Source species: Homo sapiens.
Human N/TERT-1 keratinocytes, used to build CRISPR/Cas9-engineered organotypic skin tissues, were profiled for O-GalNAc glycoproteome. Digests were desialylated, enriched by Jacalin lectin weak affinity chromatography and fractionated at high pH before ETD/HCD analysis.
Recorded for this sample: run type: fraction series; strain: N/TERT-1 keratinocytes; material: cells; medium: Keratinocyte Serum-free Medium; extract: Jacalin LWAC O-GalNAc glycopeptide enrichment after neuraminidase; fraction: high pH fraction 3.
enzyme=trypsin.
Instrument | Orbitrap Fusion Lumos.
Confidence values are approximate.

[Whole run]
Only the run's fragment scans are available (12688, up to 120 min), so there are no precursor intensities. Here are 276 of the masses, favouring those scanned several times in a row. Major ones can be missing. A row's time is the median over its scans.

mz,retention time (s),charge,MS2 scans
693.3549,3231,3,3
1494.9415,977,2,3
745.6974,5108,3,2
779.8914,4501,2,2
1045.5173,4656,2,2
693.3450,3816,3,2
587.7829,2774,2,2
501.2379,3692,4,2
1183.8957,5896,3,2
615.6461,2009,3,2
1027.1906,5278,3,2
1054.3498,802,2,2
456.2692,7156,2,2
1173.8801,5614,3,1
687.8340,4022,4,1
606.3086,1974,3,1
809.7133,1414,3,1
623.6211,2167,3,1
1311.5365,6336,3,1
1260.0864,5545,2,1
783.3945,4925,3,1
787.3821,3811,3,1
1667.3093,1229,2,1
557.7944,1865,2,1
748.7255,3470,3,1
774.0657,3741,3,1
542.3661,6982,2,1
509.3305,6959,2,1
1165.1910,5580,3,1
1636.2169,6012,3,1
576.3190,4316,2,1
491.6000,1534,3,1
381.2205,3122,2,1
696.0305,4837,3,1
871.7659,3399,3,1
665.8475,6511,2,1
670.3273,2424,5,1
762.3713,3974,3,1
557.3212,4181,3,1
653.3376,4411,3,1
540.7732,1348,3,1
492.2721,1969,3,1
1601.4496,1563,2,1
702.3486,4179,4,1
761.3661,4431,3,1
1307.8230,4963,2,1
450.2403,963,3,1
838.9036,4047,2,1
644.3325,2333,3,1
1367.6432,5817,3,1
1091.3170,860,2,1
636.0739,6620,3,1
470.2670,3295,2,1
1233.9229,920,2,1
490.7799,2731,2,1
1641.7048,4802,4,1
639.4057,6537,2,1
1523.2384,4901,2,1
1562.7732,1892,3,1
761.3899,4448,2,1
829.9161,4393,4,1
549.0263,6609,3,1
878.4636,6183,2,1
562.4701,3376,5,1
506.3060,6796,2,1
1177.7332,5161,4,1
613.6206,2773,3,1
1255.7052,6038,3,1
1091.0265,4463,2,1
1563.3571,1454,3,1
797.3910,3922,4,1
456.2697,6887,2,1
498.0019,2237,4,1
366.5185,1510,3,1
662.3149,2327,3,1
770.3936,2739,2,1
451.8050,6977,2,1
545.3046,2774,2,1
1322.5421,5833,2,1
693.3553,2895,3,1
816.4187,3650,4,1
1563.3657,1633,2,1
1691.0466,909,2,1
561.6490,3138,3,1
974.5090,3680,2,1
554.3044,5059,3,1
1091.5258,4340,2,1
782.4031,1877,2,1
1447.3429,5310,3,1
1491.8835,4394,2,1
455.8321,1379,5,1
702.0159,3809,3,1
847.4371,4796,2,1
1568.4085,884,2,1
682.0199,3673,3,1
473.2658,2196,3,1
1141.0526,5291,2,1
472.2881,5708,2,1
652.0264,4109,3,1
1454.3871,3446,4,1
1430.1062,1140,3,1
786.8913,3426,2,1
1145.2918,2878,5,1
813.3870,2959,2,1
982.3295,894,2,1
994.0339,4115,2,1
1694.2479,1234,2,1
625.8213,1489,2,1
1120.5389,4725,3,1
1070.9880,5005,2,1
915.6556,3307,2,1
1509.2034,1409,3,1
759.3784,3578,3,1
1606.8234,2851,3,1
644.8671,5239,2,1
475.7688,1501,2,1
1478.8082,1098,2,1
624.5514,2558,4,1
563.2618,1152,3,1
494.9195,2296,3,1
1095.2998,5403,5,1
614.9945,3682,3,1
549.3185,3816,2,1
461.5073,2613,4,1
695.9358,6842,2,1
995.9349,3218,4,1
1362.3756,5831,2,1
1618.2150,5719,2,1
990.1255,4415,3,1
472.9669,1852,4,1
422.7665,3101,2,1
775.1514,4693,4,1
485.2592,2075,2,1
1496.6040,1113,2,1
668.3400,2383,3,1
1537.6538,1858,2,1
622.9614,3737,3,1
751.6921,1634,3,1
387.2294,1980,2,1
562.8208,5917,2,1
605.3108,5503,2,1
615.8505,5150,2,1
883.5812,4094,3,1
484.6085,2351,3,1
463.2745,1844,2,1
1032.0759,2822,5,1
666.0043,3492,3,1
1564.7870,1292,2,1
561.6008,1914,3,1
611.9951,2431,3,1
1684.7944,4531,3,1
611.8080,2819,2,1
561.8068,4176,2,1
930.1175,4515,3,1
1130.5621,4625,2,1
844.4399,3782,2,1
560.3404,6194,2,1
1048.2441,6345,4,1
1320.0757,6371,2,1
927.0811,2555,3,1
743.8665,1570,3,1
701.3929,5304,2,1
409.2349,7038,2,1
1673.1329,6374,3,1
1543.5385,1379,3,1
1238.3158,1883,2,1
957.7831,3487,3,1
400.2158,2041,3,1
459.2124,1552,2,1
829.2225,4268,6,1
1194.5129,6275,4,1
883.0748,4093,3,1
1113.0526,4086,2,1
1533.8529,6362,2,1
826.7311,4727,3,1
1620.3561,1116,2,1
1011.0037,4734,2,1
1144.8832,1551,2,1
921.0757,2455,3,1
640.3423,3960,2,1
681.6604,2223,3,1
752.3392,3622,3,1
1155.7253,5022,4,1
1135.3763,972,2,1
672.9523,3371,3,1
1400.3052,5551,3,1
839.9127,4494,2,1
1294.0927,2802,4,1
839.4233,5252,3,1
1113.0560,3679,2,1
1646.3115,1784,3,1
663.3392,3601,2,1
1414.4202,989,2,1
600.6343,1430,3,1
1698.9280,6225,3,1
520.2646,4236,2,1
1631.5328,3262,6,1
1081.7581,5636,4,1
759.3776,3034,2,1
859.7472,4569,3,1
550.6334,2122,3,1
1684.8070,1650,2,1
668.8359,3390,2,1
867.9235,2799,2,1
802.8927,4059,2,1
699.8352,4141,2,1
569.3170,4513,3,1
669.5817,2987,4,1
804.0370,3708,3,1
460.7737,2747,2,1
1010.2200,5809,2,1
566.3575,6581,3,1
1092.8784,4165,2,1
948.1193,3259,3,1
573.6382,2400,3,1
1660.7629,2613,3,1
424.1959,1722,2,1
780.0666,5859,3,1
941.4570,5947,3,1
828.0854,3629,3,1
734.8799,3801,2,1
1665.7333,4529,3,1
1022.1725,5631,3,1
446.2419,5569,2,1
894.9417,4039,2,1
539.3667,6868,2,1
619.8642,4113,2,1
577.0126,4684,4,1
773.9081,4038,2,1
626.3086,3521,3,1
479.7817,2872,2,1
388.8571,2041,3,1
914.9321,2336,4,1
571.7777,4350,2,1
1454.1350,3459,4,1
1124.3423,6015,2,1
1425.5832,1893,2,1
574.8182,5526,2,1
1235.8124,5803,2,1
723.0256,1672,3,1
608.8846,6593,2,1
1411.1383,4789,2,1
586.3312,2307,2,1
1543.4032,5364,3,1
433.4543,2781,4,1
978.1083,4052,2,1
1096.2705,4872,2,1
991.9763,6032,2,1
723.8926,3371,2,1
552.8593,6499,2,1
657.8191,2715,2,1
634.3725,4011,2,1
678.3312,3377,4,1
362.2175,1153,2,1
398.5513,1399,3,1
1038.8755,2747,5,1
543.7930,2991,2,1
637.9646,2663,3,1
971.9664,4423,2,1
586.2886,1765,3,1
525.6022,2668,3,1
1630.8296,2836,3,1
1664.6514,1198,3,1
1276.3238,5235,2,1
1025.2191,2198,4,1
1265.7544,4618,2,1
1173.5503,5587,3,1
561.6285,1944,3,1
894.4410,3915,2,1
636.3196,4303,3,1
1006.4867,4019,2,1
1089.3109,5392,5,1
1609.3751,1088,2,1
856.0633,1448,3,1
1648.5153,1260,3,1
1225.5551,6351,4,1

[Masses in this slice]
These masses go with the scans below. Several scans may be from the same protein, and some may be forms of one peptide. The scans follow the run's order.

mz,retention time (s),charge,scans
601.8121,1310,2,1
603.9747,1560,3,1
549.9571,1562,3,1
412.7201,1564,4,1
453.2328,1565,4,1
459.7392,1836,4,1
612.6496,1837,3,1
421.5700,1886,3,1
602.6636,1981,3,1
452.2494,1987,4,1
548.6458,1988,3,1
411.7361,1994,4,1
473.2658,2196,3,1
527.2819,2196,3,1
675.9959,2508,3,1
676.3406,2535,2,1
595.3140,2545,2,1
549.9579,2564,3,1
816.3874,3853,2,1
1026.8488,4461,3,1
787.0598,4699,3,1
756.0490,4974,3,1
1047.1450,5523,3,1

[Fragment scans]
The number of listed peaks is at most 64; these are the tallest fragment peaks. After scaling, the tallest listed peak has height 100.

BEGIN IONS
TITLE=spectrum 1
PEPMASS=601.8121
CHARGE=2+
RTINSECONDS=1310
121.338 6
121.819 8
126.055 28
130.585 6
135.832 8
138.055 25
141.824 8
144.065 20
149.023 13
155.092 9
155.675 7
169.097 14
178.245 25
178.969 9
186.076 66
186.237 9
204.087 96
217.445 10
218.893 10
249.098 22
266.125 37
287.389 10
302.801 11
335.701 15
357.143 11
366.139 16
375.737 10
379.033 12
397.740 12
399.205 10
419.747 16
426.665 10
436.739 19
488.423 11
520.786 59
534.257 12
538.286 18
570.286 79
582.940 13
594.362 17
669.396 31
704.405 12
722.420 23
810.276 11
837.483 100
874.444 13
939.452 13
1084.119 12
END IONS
Leading candidate: unassigned

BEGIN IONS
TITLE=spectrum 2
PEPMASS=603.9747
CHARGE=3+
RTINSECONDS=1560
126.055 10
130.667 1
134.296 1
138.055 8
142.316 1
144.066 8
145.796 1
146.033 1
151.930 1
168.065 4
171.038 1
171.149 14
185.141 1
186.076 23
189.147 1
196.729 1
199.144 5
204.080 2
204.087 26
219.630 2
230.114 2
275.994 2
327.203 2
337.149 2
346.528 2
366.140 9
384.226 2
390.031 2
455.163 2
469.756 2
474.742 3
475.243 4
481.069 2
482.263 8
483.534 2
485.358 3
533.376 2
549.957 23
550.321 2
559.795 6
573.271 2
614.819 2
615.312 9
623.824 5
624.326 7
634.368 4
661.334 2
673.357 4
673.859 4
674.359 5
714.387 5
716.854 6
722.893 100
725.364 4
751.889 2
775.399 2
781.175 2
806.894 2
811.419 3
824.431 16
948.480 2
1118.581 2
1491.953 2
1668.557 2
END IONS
Leading candidate: VVQGLHHGVS[+365.1322]QAGR, 0.90
From: Suprabasin (SBSN, Q6UWP8)
Annotation:
oxonium HexNAc fragment: 138.055
oxonium HexNAc fragment: 144.066
oxonium HexNAc-2H2O: 168.065
a2: 171.149
oxonium HexNAc-H2O: 186.076
b2: 199.144
oxonium HexNAc: 204.087
b3: 327.203
oxonium HexHexNAc: 366.140
b4: 384.226
y9++: 474.742
Y0+++: 482.263
Y1+++: 549.957
y11++: 559.795
y12-H2O++: 614.819
y12-NH3++: 615.312
y12++: 623.824
b6: 634.368
y13++: 673.357
y13++ iso1: 673.859
y7: 674.359
Y0++: 722.893
y8: 811.419
Y1++: 824.431
y9: 948.480
y11: 1118.581

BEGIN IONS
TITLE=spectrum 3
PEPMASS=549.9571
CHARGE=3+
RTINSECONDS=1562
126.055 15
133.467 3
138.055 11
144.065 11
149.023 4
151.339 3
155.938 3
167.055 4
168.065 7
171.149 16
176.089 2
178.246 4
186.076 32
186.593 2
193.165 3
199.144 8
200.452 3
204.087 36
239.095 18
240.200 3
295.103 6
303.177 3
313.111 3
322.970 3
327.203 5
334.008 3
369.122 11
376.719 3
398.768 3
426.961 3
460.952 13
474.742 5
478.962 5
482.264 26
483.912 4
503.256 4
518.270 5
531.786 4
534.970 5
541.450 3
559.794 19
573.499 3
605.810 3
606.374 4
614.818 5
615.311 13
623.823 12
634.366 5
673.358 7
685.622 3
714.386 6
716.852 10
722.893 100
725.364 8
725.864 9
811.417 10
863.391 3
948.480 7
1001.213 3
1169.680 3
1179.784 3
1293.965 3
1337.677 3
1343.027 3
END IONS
Leading candidate: VVQGLHHGVS[+203.0794]QAGR, 0.90
From: Suprabasin (SBSN, Q6UWP8)
Annotation:
oxonium HexNAc fragment: 138.055
oxonium HexNAc fragment: 144.065
oxonium HexNAc-2H2O: 168.065
a2: 171.149
oxonium HexNAc-H2O: 186.076
b2: 199.144
oxonium HexNAc: 204.087
y3: 303.177
b3: 327.203
y9++: 474.742
Y0+++: 482.264
y5: 518.270
y11++: 559.794
a6: 606.374
y12-H2O++: 614.818
y12-NH3++: 615.311
y12++: 623.823
b6: 634.366
y13++: 673.358
Y0++: 722.893
y8: 811.417
y9: 948.480

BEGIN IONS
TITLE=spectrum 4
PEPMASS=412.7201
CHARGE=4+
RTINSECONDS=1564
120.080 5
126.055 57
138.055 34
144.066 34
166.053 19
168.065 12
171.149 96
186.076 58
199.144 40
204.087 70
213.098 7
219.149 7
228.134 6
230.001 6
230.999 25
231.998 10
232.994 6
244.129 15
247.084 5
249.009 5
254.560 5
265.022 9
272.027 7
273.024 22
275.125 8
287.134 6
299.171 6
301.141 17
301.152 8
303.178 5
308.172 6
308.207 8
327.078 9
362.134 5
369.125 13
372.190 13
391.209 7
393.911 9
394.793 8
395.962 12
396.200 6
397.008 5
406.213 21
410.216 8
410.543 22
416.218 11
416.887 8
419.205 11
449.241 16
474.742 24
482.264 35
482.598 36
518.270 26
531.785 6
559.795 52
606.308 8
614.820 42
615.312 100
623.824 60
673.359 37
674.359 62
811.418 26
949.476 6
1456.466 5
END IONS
Leading candidate: VVQGLHHGVS[+203.0794]QAGR, 0.90
From: Suprabasin (SBSN, Q6UWP8)
Annotation:
oxonium HexNAc fragment: 138.055
oxonium HexNAc fragment: 144.066
oxonium HexNAc-2H2O: 168.065
a2: 171.149
oxonium HexNAc-H2O: 186.076
b2: 199.144
oxonium HexNAc: 204.087
int(VQ): 228.134
int(GVS): 244.129
int(HH): 275.125
int(SQA): 287.134
int(QGL): 299.171
y3: 303.178
int(GLH): 308.172
int(GVSQ): 372.190
y8++: 406.213
y12+++: 416.218
y13+++: 449.241
y9++: 474.742
Y0+++: 482.264
Y0+++ iso1: 482.598
y5: 518.270
y11++: 559.795
y12-H2O++: 614.820
y12-NH3++: 615.312
y12++: 623.824
y13++: 673.359
y7: 674.359
y8: 811.418

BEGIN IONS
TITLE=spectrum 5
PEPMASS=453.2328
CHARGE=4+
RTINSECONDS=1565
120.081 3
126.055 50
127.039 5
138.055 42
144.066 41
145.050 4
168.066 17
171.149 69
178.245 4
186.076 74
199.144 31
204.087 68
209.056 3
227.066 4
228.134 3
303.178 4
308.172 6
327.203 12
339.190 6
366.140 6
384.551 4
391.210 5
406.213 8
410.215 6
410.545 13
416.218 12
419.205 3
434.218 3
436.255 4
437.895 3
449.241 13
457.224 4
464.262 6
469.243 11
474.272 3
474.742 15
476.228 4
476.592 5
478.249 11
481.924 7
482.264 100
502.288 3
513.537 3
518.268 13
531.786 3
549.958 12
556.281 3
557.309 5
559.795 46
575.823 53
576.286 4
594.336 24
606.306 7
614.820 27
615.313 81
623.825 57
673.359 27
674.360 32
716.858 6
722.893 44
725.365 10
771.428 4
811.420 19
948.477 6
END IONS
Leading candidate: VVQGLHHGVS[+365.1322]QAGR, 0.90
From: Suprabasin (SBSN, Q6UWP8)
Annotation:
oxonium HexNAc fragment: 138.055
oxonium HexNAc fragment: 144.066
oxonium HexNAc-2H2O: 168.066
a2: 171.149
oxonium HexNAc-H2O: 186.076
b2: 199.144
oxonium HexNAc: 204.087
int(VQ): 228.134
y3: 303.178
int(GLH): 308.172
b3: 327.203
oxonium HexHexNAc: 366.140
y8++: 406.213
y12+++: 416.218
y13+++: 449.241
b9++: 464.262
y9++: 474.742
Y0+++: 482.264
y5: 518.268
Y1+++: 549.958
y11++: 559.795
y12-H2O++: 614.820
y12-NH3++: 615.313
y12++: 623.825
y13++: 673.359
y7: 674.360
Y0++: 722.893
b7: 771.428
y8: 811.420
y9: 948.477

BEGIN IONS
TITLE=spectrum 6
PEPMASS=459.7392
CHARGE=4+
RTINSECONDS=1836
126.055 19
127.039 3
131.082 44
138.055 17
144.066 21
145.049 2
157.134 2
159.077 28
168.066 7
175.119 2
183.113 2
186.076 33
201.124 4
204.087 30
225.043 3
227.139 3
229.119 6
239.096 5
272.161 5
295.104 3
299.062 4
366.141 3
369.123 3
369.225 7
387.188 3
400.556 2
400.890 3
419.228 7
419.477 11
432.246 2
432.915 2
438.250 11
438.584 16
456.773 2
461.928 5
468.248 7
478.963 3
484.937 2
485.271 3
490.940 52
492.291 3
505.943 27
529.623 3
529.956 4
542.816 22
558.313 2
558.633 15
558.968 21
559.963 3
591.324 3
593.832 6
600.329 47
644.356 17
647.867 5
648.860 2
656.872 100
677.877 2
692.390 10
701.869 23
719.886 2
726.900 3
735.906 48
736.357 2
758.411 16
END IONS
Leading candidate: SALDTAARSTKPPR and O-linked sugar of composition HexNAc1Hex1 (+365.132 Da), position not fixed by the fragments, 0.90
From: Protein FAM3C (FAM3C, Q92520)
Annotation:
a2: 131.082
oxonium HexNAc fragment: 138.055
oxonium HexNAc fragment: 144.066
b2: 159.077
oxonium HexNAc-2H2O: 168.066
y1: 175.119
oxonium HexNAc-H2O: 186.076
int(LD-CO): 201.124
oxonium HexNAc: 204.087
int(LD): 229.119
b3: 272.161
oxonium HexHexNAc: 366.141
y3: 369.225
b4: 387.188
b12+++: 400.556
Y1++++: 419.228
Y1++++ iso1: 419.477
y12+++: 438.250
y12+++ iso1: 438.584
y8++: 456.773
y13+++: 461.928
Y0+++: 490.940
y9++: 492.291
y10++: 542.816
Y1+++: 558.633
Y1+++ iso1: 558.968
b12-H2O++: 591.324
b12++: 600.329
y12-H2O++: 647.867
y12++: 656.872
y13++: 692.390
Y0++: 735.906

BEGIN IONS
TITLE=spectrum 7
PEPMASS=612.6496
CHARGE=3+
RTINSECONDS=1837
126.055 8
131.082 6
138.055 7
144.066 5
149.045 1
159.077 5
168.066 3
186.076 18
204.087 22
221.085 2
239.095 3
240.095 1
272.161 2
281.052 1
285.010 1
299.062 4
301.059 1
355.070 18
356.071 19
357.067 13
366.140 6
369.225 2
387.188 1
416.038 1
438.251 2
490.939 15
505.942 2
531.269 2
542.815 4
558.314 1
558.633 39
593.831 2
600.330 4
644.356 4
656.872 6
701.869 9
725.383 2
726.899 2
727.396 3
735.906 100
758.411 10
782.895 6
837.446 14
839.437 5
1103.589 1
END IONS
Leading candidate: no confident match

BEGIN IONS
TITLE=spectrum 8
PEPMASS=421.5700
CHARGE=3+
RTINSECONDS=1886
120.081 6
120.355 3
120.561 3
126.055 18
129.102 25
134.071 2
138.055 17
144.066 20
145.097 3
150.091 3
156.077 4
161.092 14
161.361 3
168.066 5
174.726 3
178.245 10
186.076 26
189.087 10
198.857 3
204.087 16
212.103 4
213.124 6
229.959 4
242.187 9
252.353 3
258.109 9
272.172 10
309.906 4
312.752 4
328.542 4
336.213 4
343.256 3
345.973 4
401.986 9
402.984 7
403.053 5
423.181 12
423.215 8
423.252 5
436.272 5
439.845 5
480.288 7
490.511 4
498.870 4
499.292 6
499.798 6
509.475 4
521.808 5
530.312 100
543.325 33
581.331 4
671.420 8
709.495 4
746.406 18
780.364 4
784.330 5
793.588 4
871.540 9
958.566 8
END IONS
Leading candidate: TSSLKPAVTR and O-linked sugar of composition HexNAc1 (+203.079 Da), position not fixed by the fragments, 0.90
From: Cotranscriptional regulator ARB2A (ARB2A, Q8WUF8)
Annotation:
oxonium HexNAc fragment: 138.055
oxonium HexNAc fragment: 144.066
a2: 161.092
oxonium HexNAc-2H2O: 168.066
oxonium HexNAc-H2O: 186.076
b2: 189.087
oxonium HexNAc: 204.087
int(LK): 242.187
b3-H2O: 258.109
y6++: 336.213
y8++: 436.272
b5-H2O: 499.292
Y0++: 530.312
y5: 543.325
y6: 671.420
y8: 871.540
y9: 958.566

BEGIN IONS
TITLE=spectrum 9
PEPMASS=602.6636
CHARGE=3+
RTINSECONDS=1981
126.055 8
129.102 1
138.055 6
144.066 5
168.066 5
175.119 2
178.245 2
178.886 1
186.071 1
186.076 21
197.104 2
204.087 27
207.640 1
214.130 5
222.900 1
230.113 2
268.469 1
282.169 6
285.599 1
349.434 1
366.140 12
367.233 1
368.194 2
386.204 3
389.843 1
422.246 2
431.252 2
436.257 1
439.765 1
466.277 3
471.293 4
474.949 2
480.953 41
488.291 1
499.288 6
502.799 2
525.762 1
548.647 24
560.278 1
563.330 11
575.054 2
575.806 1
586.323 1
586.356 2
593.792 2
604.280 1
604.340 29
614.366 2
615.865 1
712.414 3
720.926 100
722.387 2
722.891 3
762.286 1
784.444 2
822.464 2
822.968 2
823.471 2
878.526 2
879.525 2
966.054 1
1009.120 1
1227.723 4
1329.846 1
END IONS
Leading candidate: none found

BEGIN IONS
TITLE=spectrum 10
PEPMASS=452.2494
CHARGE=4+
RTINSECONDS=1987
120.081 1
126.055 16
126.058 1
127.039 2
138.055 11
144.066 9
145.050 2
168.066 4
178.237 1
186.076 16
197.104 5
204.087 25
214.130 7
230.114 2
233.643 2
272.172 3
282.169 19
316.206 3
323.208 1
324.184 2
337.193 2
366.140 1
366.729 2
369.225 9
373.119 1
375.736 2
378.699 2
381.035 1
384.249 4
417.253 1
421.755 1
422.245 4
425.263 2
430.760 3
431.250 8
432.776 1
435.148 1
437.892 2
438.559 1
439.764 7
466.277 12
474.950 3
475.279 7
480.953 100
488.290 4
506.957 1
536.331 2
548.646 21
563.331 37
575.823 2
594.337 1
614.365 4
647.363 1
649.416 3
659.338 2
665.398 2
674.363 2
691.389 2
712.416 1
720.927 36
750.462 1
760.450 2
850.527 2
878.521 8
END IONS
Leading candidate: GRPPKLT[+365.1322]QPPPPR, 0.90
From: Discoidin, CUB and LCCL domain-containing protein 2 (DCBLD2, Q96PD2)
Annotation:
oxonium HexNAc fragment: 138.055
oxonium HexNAc fragment: 144.066
oxonium HexNAc-2H2O: 168.066
oxonium HexNAc-H2O: 186.076
b2-NH3: 197.104
oxonium HexNAc: 204.087
b2: 214.130
int(TQ): 230.114
y4++: 233.643
y2: 272.172
y5++: 282.169
b6-H2O++: 316.206
int(PPK): 323.208
oxonium HexHexNAc: 366.140
b7-H2O++: 366.729
y3: 369.225
b7++: 375.736
b8-H2O++: 430.760
b8-NH3++: 431.250
b8++: 439.764
y4: 466.277
Y0+++: 480.953
b9++: 488.290
b5: 536.331
Y1+++: 548.646
y5: 563.331
y11++: 614.365
b6: 649.416
int(PPKLTQ): 665.398
y6-NH3: 674.363
y6: 691.389
Y0++: 720.927
b7: 750.462
a8: 850.527
b8: 878.521

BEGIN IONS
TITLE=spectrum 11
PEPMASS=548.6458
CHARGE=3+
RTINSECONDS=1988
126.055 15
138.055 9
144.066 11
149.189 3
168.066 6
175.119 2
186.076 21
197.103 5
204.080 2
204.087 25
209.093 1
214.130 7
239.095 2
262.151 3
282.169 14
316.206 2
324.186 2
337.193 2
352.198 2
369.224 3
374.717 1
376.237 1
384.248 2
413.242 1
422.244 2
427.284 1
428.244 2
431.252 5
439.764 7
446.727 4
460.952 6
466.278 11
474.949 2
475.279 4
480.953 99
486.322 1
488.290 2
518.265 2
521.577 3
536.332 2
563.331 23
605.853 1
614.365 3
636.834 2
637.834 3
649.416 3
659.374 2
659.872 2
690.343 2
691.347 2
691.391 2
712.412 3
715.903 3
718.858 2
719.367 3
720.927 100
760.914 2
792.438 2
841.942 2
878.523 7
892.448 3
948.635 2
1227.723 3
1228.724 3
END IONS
Leading candidate: GRPPKLT[+203.0794]QPPPPR, 0.90
From: Discoidin, CUB and LCCL domain-containing protein 2 (DCBLD2, Q96PD2)
Annotation:
oxonium HexNAc fragment: 138.055
oxonium HexNAc fragment: 144.066
oxonium HexNAc-2H2O: 168.066
y1: 175.119
oxonium HexNAc-H2O: 186.076
b2-NH3: 197.103
oxonium HexNAc: 204.087
b2: 214.130
y5++: 282.169
b6-H2O++: 316.206
y3-NH3: 352.198
y3: 369.224
b8-NH3++: 431.252
b8++: 439.764
y4: 466.278
Y0+++: 480.953
b9++: 488.290
b5: 536.332
y5: 563.331
y11-NH3++: 605.853
y11++: 614.365
b6: 649.416
y6: 691.391
Y0++: 720.927
y7: 792.438
b8: 878.523
y11: 1227.723
y11 iso1: 1228.724

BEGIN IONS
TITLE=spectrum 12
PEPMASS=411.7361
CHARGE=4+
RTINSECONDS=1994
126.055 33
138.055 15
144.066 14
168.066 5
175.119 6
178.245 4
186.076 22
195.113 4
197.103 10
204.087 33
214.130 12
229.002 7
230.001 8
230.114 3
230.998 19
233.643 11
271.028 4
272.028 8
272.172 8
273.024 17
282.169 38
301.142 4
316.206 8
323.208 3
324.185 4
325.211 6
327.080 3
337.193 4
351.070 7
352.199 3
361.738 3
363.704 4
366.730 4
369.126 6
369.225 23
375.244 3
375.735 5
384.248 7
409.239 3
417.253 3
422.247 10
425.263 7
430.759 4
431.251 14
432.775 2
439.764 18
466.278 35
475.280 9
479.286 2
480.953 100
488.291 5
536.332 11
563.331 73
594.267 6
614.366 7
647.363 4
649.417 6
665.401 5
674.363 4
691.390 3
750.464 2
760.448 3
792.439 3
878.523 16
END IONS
Leading candidate: GRPPKLT[+203.0794]QPPPPR, 0.90
From: Discoidin, CUB and LCCL domain-containing protein 2 (DCBLD2, Q96PD2)
Annotation:
oxonium HexNAc fragment: 138.055
oxonium HexNAc fragment: 144.066
oxonium HexNAc-2H2O: 168.066
y1: 175.119
oxonium HexNAc-H2O: 186.076
int(PP): 195.113
b2-NH3: 197.103
oxonium HexNAc: 204.087
b2: 214.130
int(TQ): 230.114
y4++: 233.643
y2: 272.172
y5++: 282.169
b6-H2O++: 316.206
int(PPK): 323.208
b6++: 325.211
y3-NH3: 352.199
b7-H2O++: 366.730
y3: 369.225
b7++: 375.735
b8-H2O++: 430.759
b8-NH3++: 431.251
b8++: 439.764
y4: 466.278
b9-H2O++: 479.286
Y0+++: 480.953
b9++: 488.291
b5: 536.332
y5: 563.331
y11++: 614.366
b6: 649.417
int(PPKLTQ): 665.401
y6-NH3: 674.363
y6: 691.390
b7: 750.464
y7: 792.439
b8: 878.523

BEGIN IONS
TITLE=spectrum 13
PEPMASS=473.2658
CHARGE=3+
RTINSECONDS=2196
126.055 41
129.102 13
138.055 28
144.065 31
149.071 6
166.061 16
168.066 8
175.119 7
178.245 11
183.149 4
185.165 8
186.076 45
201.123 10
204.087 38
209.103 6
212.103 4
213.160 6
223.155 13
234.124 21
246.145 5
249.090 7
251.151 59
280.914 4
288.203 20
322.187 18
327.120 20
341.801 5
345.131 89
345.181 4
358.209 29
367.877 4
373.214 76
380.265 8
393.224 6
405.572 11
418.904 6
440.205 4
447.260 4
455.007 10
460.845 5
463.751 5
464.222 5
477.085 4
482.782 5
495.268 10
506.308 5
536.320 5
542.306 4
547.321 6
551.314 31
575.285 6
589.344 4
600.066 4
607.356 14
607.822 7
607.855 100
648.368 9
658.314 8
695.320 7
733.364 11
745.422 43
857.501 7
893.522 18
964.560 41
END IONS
Leading candidate: IHAAIT[+203.0794]LHPNK, 0.90
From: Chondroitin sulfate synthase 3 (CHSY3, Q70JA7)
Annotation:
y1-H2O: 129.102
oxonium HexNAc fragment: 138.055
oxonium HexNAc fragment: 144.065
oxonium HexNAc-2H2O: 168.066
oxonium HexNAc-H2O: 186.076
oxonium HexNAc: 204.087
int(HA): 209.103
int(PN): 212.103
a2: 223.155
b2: 251.151
b3: 322.187
y3: 358.209
y10+++: 367.877
b4: 393.224
Y0+++: 405.572
y8++: 447.260
y9++: 482.782
y4: 495.268
b5: 506.308
y10-H2O++: 542.306
y10++: 551.314
b6-H2O: 589.344
b6: 607.356
Y0++: 607.855
b8: 857.501
y8: 893.522
y9: 964.560

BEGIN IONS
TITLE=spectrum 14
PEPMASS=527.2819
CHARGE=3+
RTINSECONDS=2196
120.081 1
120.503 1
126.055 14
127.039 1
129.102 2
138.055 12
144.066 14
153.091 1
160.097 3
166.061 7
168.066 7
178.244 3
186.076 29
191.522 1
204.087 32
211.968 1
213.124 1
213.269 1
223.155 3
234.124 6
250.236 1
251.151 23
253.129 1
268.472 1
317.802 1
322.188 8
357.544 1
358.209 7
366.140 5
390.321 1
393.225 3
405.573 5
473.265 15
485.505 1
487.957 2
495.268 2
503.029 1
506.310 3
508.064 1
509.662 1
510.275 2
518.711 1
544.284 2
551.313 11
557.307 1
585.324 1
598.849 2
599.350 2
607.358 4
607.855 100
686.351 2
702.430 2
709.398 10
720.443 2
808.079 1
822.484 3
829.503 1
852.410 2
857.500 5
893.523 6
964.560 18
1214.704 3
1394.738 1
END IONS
Leading candidate: IHAAIT[+365.1322]LHPNK, 0.90
From: Chondroitin sulfate synthase 3 (CHSY3, Q70JA7)
Annotation:
y1-H2O: 129.102
oxonium HexNAc fragment: 138.055
oxonium HexNAc fragment: 144.066
oxonium HexNAc-2H2O: 168.066
oxonium HexNAc-H2O: 186.076
oxonium HexNAc: 204.087
a2: 223.155
b2: 251.151
b3: 322.188
y3: 358.209
oxonium HexHexNAc: 366.140
b4: 393.225
Y0+++: 405.573
Y1+++: 473.265
y4: 495.268
b5: 506.310
y10++: 551.313
b6: 607.358
Y0++: 607.855
b7-H2O: 702.430
y6: 709.398
b7: 720.443
y7: 822.484
a8: 829.503
b8: 857.500
y8: 893.523
y9: 964.560
Y0: 1214.704

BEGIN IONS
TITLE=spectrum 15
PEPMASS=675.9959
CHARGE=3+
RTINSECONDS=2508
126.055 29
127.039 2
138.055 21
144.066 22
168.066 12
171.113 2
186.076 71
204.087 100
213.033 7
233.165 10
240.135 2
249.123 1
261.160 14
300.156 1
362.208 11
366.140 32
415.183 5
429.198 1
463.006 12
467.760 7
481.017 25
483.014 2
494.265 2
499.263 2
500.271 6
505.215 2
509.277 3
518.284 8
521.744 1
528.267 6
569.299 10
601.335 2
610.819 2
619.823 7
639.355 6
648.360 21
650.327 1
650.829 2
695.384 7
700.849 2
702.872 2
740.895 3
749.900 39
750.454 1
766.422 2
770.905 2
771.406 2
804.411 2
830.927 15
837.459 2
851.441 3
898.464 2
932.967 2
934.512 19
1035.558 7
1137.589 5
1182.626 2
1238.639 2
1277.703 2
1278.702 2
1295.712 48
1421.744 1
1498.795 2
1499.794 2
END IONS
Leading candidate: KAVPQNHFLN[+730.2644]K, 0.90
From: Cytoskeleton-associated protein 2-like (CKAP2L, Q8IYA6)
Annotation:
oxonium HexNAc fragment: 138.055
oxonium HexNAc fragment: 144.066
oxonium HexNAc-2H2O: 168.066
int(AV): 171.113
oxonium HexNAc-H2O: 186.076
oxonium HexNAc: 204.087
y2: 261.160
oxonium HexHexNAc: 366.140
y8++: 499.263
Y1+++: 500.271
b9-H2O++: 509.277
b9++: 518.284
Y0++: 648.360
Y1++: 749.900
Y2++: 851.441
b9: 1035.558
Y0: 1295.712
Y1: 1498.795
Y1 iso1: 1499.794

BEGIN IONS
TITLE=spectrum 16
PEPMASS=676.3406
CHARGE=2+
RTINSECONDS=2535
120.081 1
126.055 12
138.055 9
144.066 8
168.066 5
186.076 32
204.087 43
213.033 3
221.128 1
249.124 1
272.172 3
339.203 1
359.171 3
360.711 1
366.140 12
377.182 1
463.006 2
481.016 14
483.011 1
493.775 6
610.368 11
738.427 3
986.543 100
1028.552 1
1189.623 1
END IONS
Leading candidate: FT[+365.1322]QPLQPR, 0.90
From: Discoidin, CUB and LCCL domain-containing protein 2 (DCBLD2, Q96PD2)
Annotation:
F immonium: 120.081
oxonium HexNAc fragment: 138.055
oxonium HexNAc fragment: 144.066
oxonium HexNAc-2H2O: 168.066
oxonium HexNAc-H2O: 186.076
oxonium HexNAc: 204.087
a2: 221.128
b2: 249.124
y2: 272.172
int(QPL): 339.203
b3-H2O: 359.171
oxonium HexHexNAc: 366.140
b3: 377.182
Y0++: 493.775
y5: 610.368
y6: 738.427
Y0: 986.543
Y1: 1189.623

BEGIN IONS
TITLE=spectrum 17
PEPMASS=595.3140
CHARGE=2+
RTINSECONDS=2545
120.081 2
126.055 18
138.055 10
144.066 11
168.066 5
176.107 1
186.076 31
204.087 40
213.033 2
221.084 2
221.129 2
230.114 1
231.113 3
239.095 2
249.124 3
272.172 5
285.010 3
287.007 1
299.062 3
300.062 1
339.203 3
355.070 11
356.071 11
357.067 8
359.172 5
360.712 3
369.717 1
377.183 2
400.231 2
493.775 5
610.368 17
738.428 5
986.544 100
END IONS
Leading candidate: FT[+203.0794]QPLQPR, 0.90
From: Discoidin, CUB and LCCL domain-containing protein 2 (DCBLD2, Q96PD2)
Annotation:
F immonium: 120.081
oxonium HexNAc fragment: 138.055
oxonium HexNAc fragment: 144.066
oxonium HexNAc-2H2O: 168.066
oxonium HexNAc-H2O: 186.076
oxonium HexNAc: 204.087
a2: 221.129
int(TQ): 230.114
b2-H2O: 231.113
b2: 249.124
y2: 272.172
int(QPL): 339.203
b3-H2O: 359.172
y6++: 369.717
b3: 377.183
y3: 400.231
Y0++: 493.775
y5: 610.368
y6: 738.428
Y0: 986.544

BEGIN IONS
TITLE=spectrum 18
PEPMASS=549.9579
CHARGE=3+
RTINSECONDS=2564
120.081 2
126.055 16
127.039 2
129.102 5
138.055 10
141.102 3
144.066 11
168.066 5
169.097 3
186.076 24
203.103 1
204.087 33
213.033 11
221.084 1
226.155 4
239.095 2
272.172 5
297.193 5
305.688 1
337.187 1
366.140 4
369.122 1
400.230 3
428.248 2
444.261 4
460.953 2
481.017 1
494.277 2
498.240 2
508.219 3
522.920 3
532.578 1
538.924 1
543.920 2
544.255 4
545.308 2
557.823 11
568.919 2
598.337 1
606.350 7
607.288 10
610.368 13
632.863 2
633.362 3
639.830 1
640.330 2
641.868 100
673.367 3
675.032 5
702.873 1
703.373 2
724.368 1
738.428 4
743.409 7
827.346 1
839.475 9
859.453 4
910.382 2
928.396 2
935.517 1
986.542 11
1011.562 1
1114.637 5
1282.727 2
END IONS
Leading candidate: APKFT[+365.1322]QPLQPR, 0.90
From: Discoidin, CUB and LCCL domain-containing protein 2 (DCBLD2, Q96PD2)
Annotation:
F immonium: 120.081
oxonium HexNAc fragment: 138.055
a2: 141.102
oxonium HexNAc fragment: 144.066
oxonium HexNAc-2H2O: 168.066
b2: 169.097
oxonium HexNAc-H2O: 186.076
oxonium HexNAc: 204.087
int(PK): 226.155
y2: 272.172
b3: 297.193
y5++: 305.688
b6++: 337.187
oxonium HexHexNAc: 366.140
y3: 400.230
Y0+++: 428.248
b4: 444.261
b5: 545.308
y9++: 557.823
y10++: 606.350
y5: 610.368
Y0++: 641.868
b6: 673.367
y6: 738.428
Y1++: 743.409
y7: 839.475
y8: 986.542
b9: 1011.562
y9: 1114.637
Y0: 1282.727

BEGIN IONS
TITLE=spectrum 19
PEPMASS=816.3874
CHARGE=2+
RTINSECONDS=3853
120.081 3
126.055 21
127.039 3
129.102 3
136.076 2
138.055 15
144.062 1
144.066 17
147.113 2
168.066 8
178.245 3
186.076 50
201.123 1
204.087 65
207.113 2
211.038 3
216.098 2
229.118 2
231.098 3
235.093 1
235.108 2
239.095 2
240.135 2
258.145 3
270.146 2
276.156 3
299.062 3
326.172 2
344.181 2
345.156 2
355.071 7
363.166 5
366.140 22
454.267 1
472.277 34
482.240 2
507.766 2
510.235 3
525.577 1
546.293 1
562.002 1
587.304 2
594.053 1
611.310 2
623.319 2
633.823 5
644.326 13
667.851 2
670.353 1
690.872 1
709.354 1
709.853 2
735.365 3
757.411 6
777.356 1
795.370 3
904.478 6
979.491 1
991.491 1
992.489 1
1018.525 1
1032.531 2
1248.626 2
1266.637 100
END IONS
Leading candidate: FS[+365.1322]QFLGDPVEK, 0.90
From: EF-hand calcium-binding domain-containing protein 14 (EFCAB14, O75071)
Annotation:
F immonium: 120.081
y1-H2O: 129.102
oxonium HexNAc fragment: 138.055
oxonium HexNAc fragment: 144.066
y1: 147.113
oxonium HexNAc-2H2O: 168.066
oxonium HexNAc-H2O: 186.076
int(VE-CO): 201.123
oxonium HexNAc: 204.087
a2: 207.113
int(SQ): 216.098
int(VE): 229.118
b2: 235.108
y2-H2O: 258.145
y2: 276.156
int(PVE): 326.172
b3-H2O: 345.156
b3: 363.166
oxonium HexHexNAc: 366.140
y4-H2O: 454.267
y4: 472.277
a4: 482.240
y9-H2O++: 507.766
b4: 510.235
y5: 587.304
b5: 623.319
Y0++: 633.823
y6: 644.326
Y1++: 735.365
y7: 757.411
b7-H2O: 777.356
b7: 795.370
y8: 904.478
b9: 991.491
b9 iso1: 992.489
y9: 1032.531
Y0: 1266.637

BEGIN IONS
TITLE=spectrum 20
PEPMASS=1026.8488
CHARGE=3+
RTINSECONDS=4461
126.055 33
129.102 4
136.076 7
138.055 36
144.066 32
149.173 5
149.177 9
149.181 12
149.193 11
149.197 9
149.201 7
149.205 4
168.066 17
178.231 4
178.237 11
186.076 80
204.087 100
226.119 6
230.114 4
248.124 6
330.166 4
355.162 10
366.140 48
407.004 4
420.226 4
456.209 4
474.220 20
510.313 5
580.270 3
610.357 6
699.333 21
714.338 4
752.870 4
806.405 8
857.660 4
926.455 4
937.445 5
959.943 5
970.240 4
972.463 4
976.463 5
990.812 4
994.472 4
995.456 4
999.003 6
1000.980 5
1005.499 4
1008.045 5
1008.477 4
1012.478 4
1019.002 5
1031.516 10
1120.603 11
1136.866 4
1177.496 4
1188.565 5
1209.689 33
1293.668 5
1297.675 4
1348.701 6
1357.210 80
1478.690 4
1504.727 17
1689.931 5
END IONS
Leading candidate: none found

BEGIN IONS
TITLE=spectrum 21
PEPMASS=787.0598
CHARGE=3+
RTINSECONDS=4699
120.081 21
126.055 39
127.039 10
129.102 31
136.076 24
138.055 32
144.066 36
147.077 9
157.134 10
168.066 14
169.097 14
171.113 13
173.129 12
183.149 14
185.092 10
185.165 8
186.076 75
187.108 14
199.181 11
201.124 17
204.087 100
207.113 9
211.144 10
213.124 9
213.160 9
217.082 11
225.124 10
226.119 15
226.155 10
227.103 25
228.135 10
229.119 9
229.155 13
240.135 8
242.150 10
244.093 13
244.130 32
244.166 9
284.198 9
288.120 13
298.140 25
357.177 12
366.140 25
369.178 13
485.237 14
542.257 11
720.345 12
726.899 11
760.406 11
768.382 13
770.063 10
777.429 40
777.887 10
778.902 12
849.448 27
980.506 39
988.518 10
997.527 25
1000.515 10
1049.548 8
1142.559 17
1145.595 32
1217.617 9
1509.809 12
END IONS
Leading candidate: unassigned

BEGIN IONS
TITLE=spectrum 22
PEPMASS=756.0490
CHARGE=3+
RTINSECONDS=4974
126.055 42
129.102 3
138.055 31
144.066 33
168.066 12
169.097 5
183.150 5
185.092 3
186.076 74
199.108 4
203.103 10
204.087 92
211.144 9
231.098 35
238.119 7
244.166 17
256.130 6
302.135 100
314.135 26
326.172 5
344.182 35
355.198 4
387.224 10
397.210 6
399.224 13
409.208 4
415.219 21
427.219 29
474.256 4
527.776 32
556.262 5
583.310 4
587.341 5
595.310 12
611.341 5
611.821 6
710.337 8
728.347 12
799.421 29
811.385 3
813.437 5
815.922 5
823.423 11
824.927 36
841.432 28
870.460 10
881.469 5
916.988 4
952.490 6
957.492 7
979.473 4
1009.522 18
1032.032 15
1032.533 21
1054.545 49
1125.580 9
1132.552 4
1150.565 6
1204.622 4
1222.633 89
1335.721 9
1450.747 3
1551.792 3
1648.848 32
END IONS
Leading candidate: unidentified

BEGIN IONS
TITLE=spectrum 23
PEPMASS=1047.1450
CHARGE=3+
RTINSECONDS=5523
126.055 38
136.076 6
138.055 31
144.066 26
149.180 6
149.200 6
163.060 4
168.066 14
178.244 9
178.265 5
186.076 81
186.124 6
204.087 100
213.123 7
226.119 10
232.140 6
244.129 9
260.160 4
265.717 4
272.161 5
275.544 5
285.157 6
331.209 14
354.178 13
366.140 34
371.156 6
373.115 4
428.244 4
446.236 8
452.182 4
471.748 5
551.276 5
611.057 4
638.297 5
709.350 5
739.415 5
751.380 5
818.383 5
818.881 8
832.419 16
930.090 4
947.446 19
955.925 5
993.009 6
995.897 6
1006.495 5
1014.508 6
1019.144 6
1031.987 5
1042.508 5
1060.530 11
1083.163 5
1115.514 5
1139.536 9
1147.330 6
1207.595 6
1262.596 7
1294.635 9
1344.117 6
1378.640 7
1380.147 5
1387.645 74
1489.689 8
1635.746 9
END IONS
Leading candidate: none found

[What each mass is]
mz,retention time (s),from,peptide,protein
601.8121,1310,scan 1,no label,-
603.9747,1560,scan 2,VVQGLHHGVS[+365.1322]QAGR,SBSN
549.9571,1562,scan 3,VVQGLHHGVS[+203.0794]QAGR,SBSN
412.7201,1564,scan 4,VVQGLHHGVS[+203.0794]QAGR,SBSN
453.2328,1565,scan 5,VVQGLHHGVS[+365.1322]QAGR,SBSN
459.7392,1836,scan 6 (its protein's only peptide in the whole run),SALDTAARSTKPPR with O-linked sugar of composition HexNAc1Hex1 (+365.132 Da) (unlocalised),FAM3C (rests on one peptide)
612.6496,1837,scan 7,no label,-
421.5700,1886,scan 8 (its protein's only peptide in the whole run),"TSSLKPAVTR plus O-linked sugar of composition HexNAc1 (+203.079 Da), site not determined",ARB2A (rests on one peptide)
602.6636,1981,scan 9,no label,-
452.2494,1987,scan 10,GRPPKLT[+365.1322]QPPPPR,DCBLD2
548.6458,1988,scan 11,GRPPKLT[+203.0794]QPPPPR,DCBLD2
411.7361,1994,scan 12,GRPPKLT[+203.0794]QPPPPR,DCBLD2
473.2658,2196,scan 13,IHAAIT[+203.0794]LHPNK,CHSY3
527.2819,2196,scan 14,IHAAIT[+365.1322]LHPNK,CHSY3
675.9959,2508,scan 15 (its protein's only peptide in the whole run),KAVPQNHFLN[+730.2644]K,CKAP2L (rests on one peptide)
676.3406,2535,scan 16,FT[+365.1322]QPLQPR,DCBLD2
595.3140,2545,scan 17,FT[+203.0794]QPLQPR,DCBLD2
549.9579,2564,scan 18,APKFT[+365.1322]QPLQPR,DCBLD2
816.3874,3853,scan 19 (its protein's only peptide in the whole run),FS[+365.1322]QFLGDPVEK,EFCAB14 (rests on one peptide)
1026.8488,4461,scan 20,no label,-
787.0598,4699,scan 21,no label,-
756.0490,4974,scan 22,no label,-
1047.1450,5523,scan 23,no label,-

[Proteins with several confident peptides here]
- Scans 10, 11, 12, 16, 17 and 18: 3 peptides of Discoidin, CUB and LCCL domain-containing protein 2 (DCBLD2, Q96PD2). These scans cover residues 455-467 and 486-496 of its 775 residues.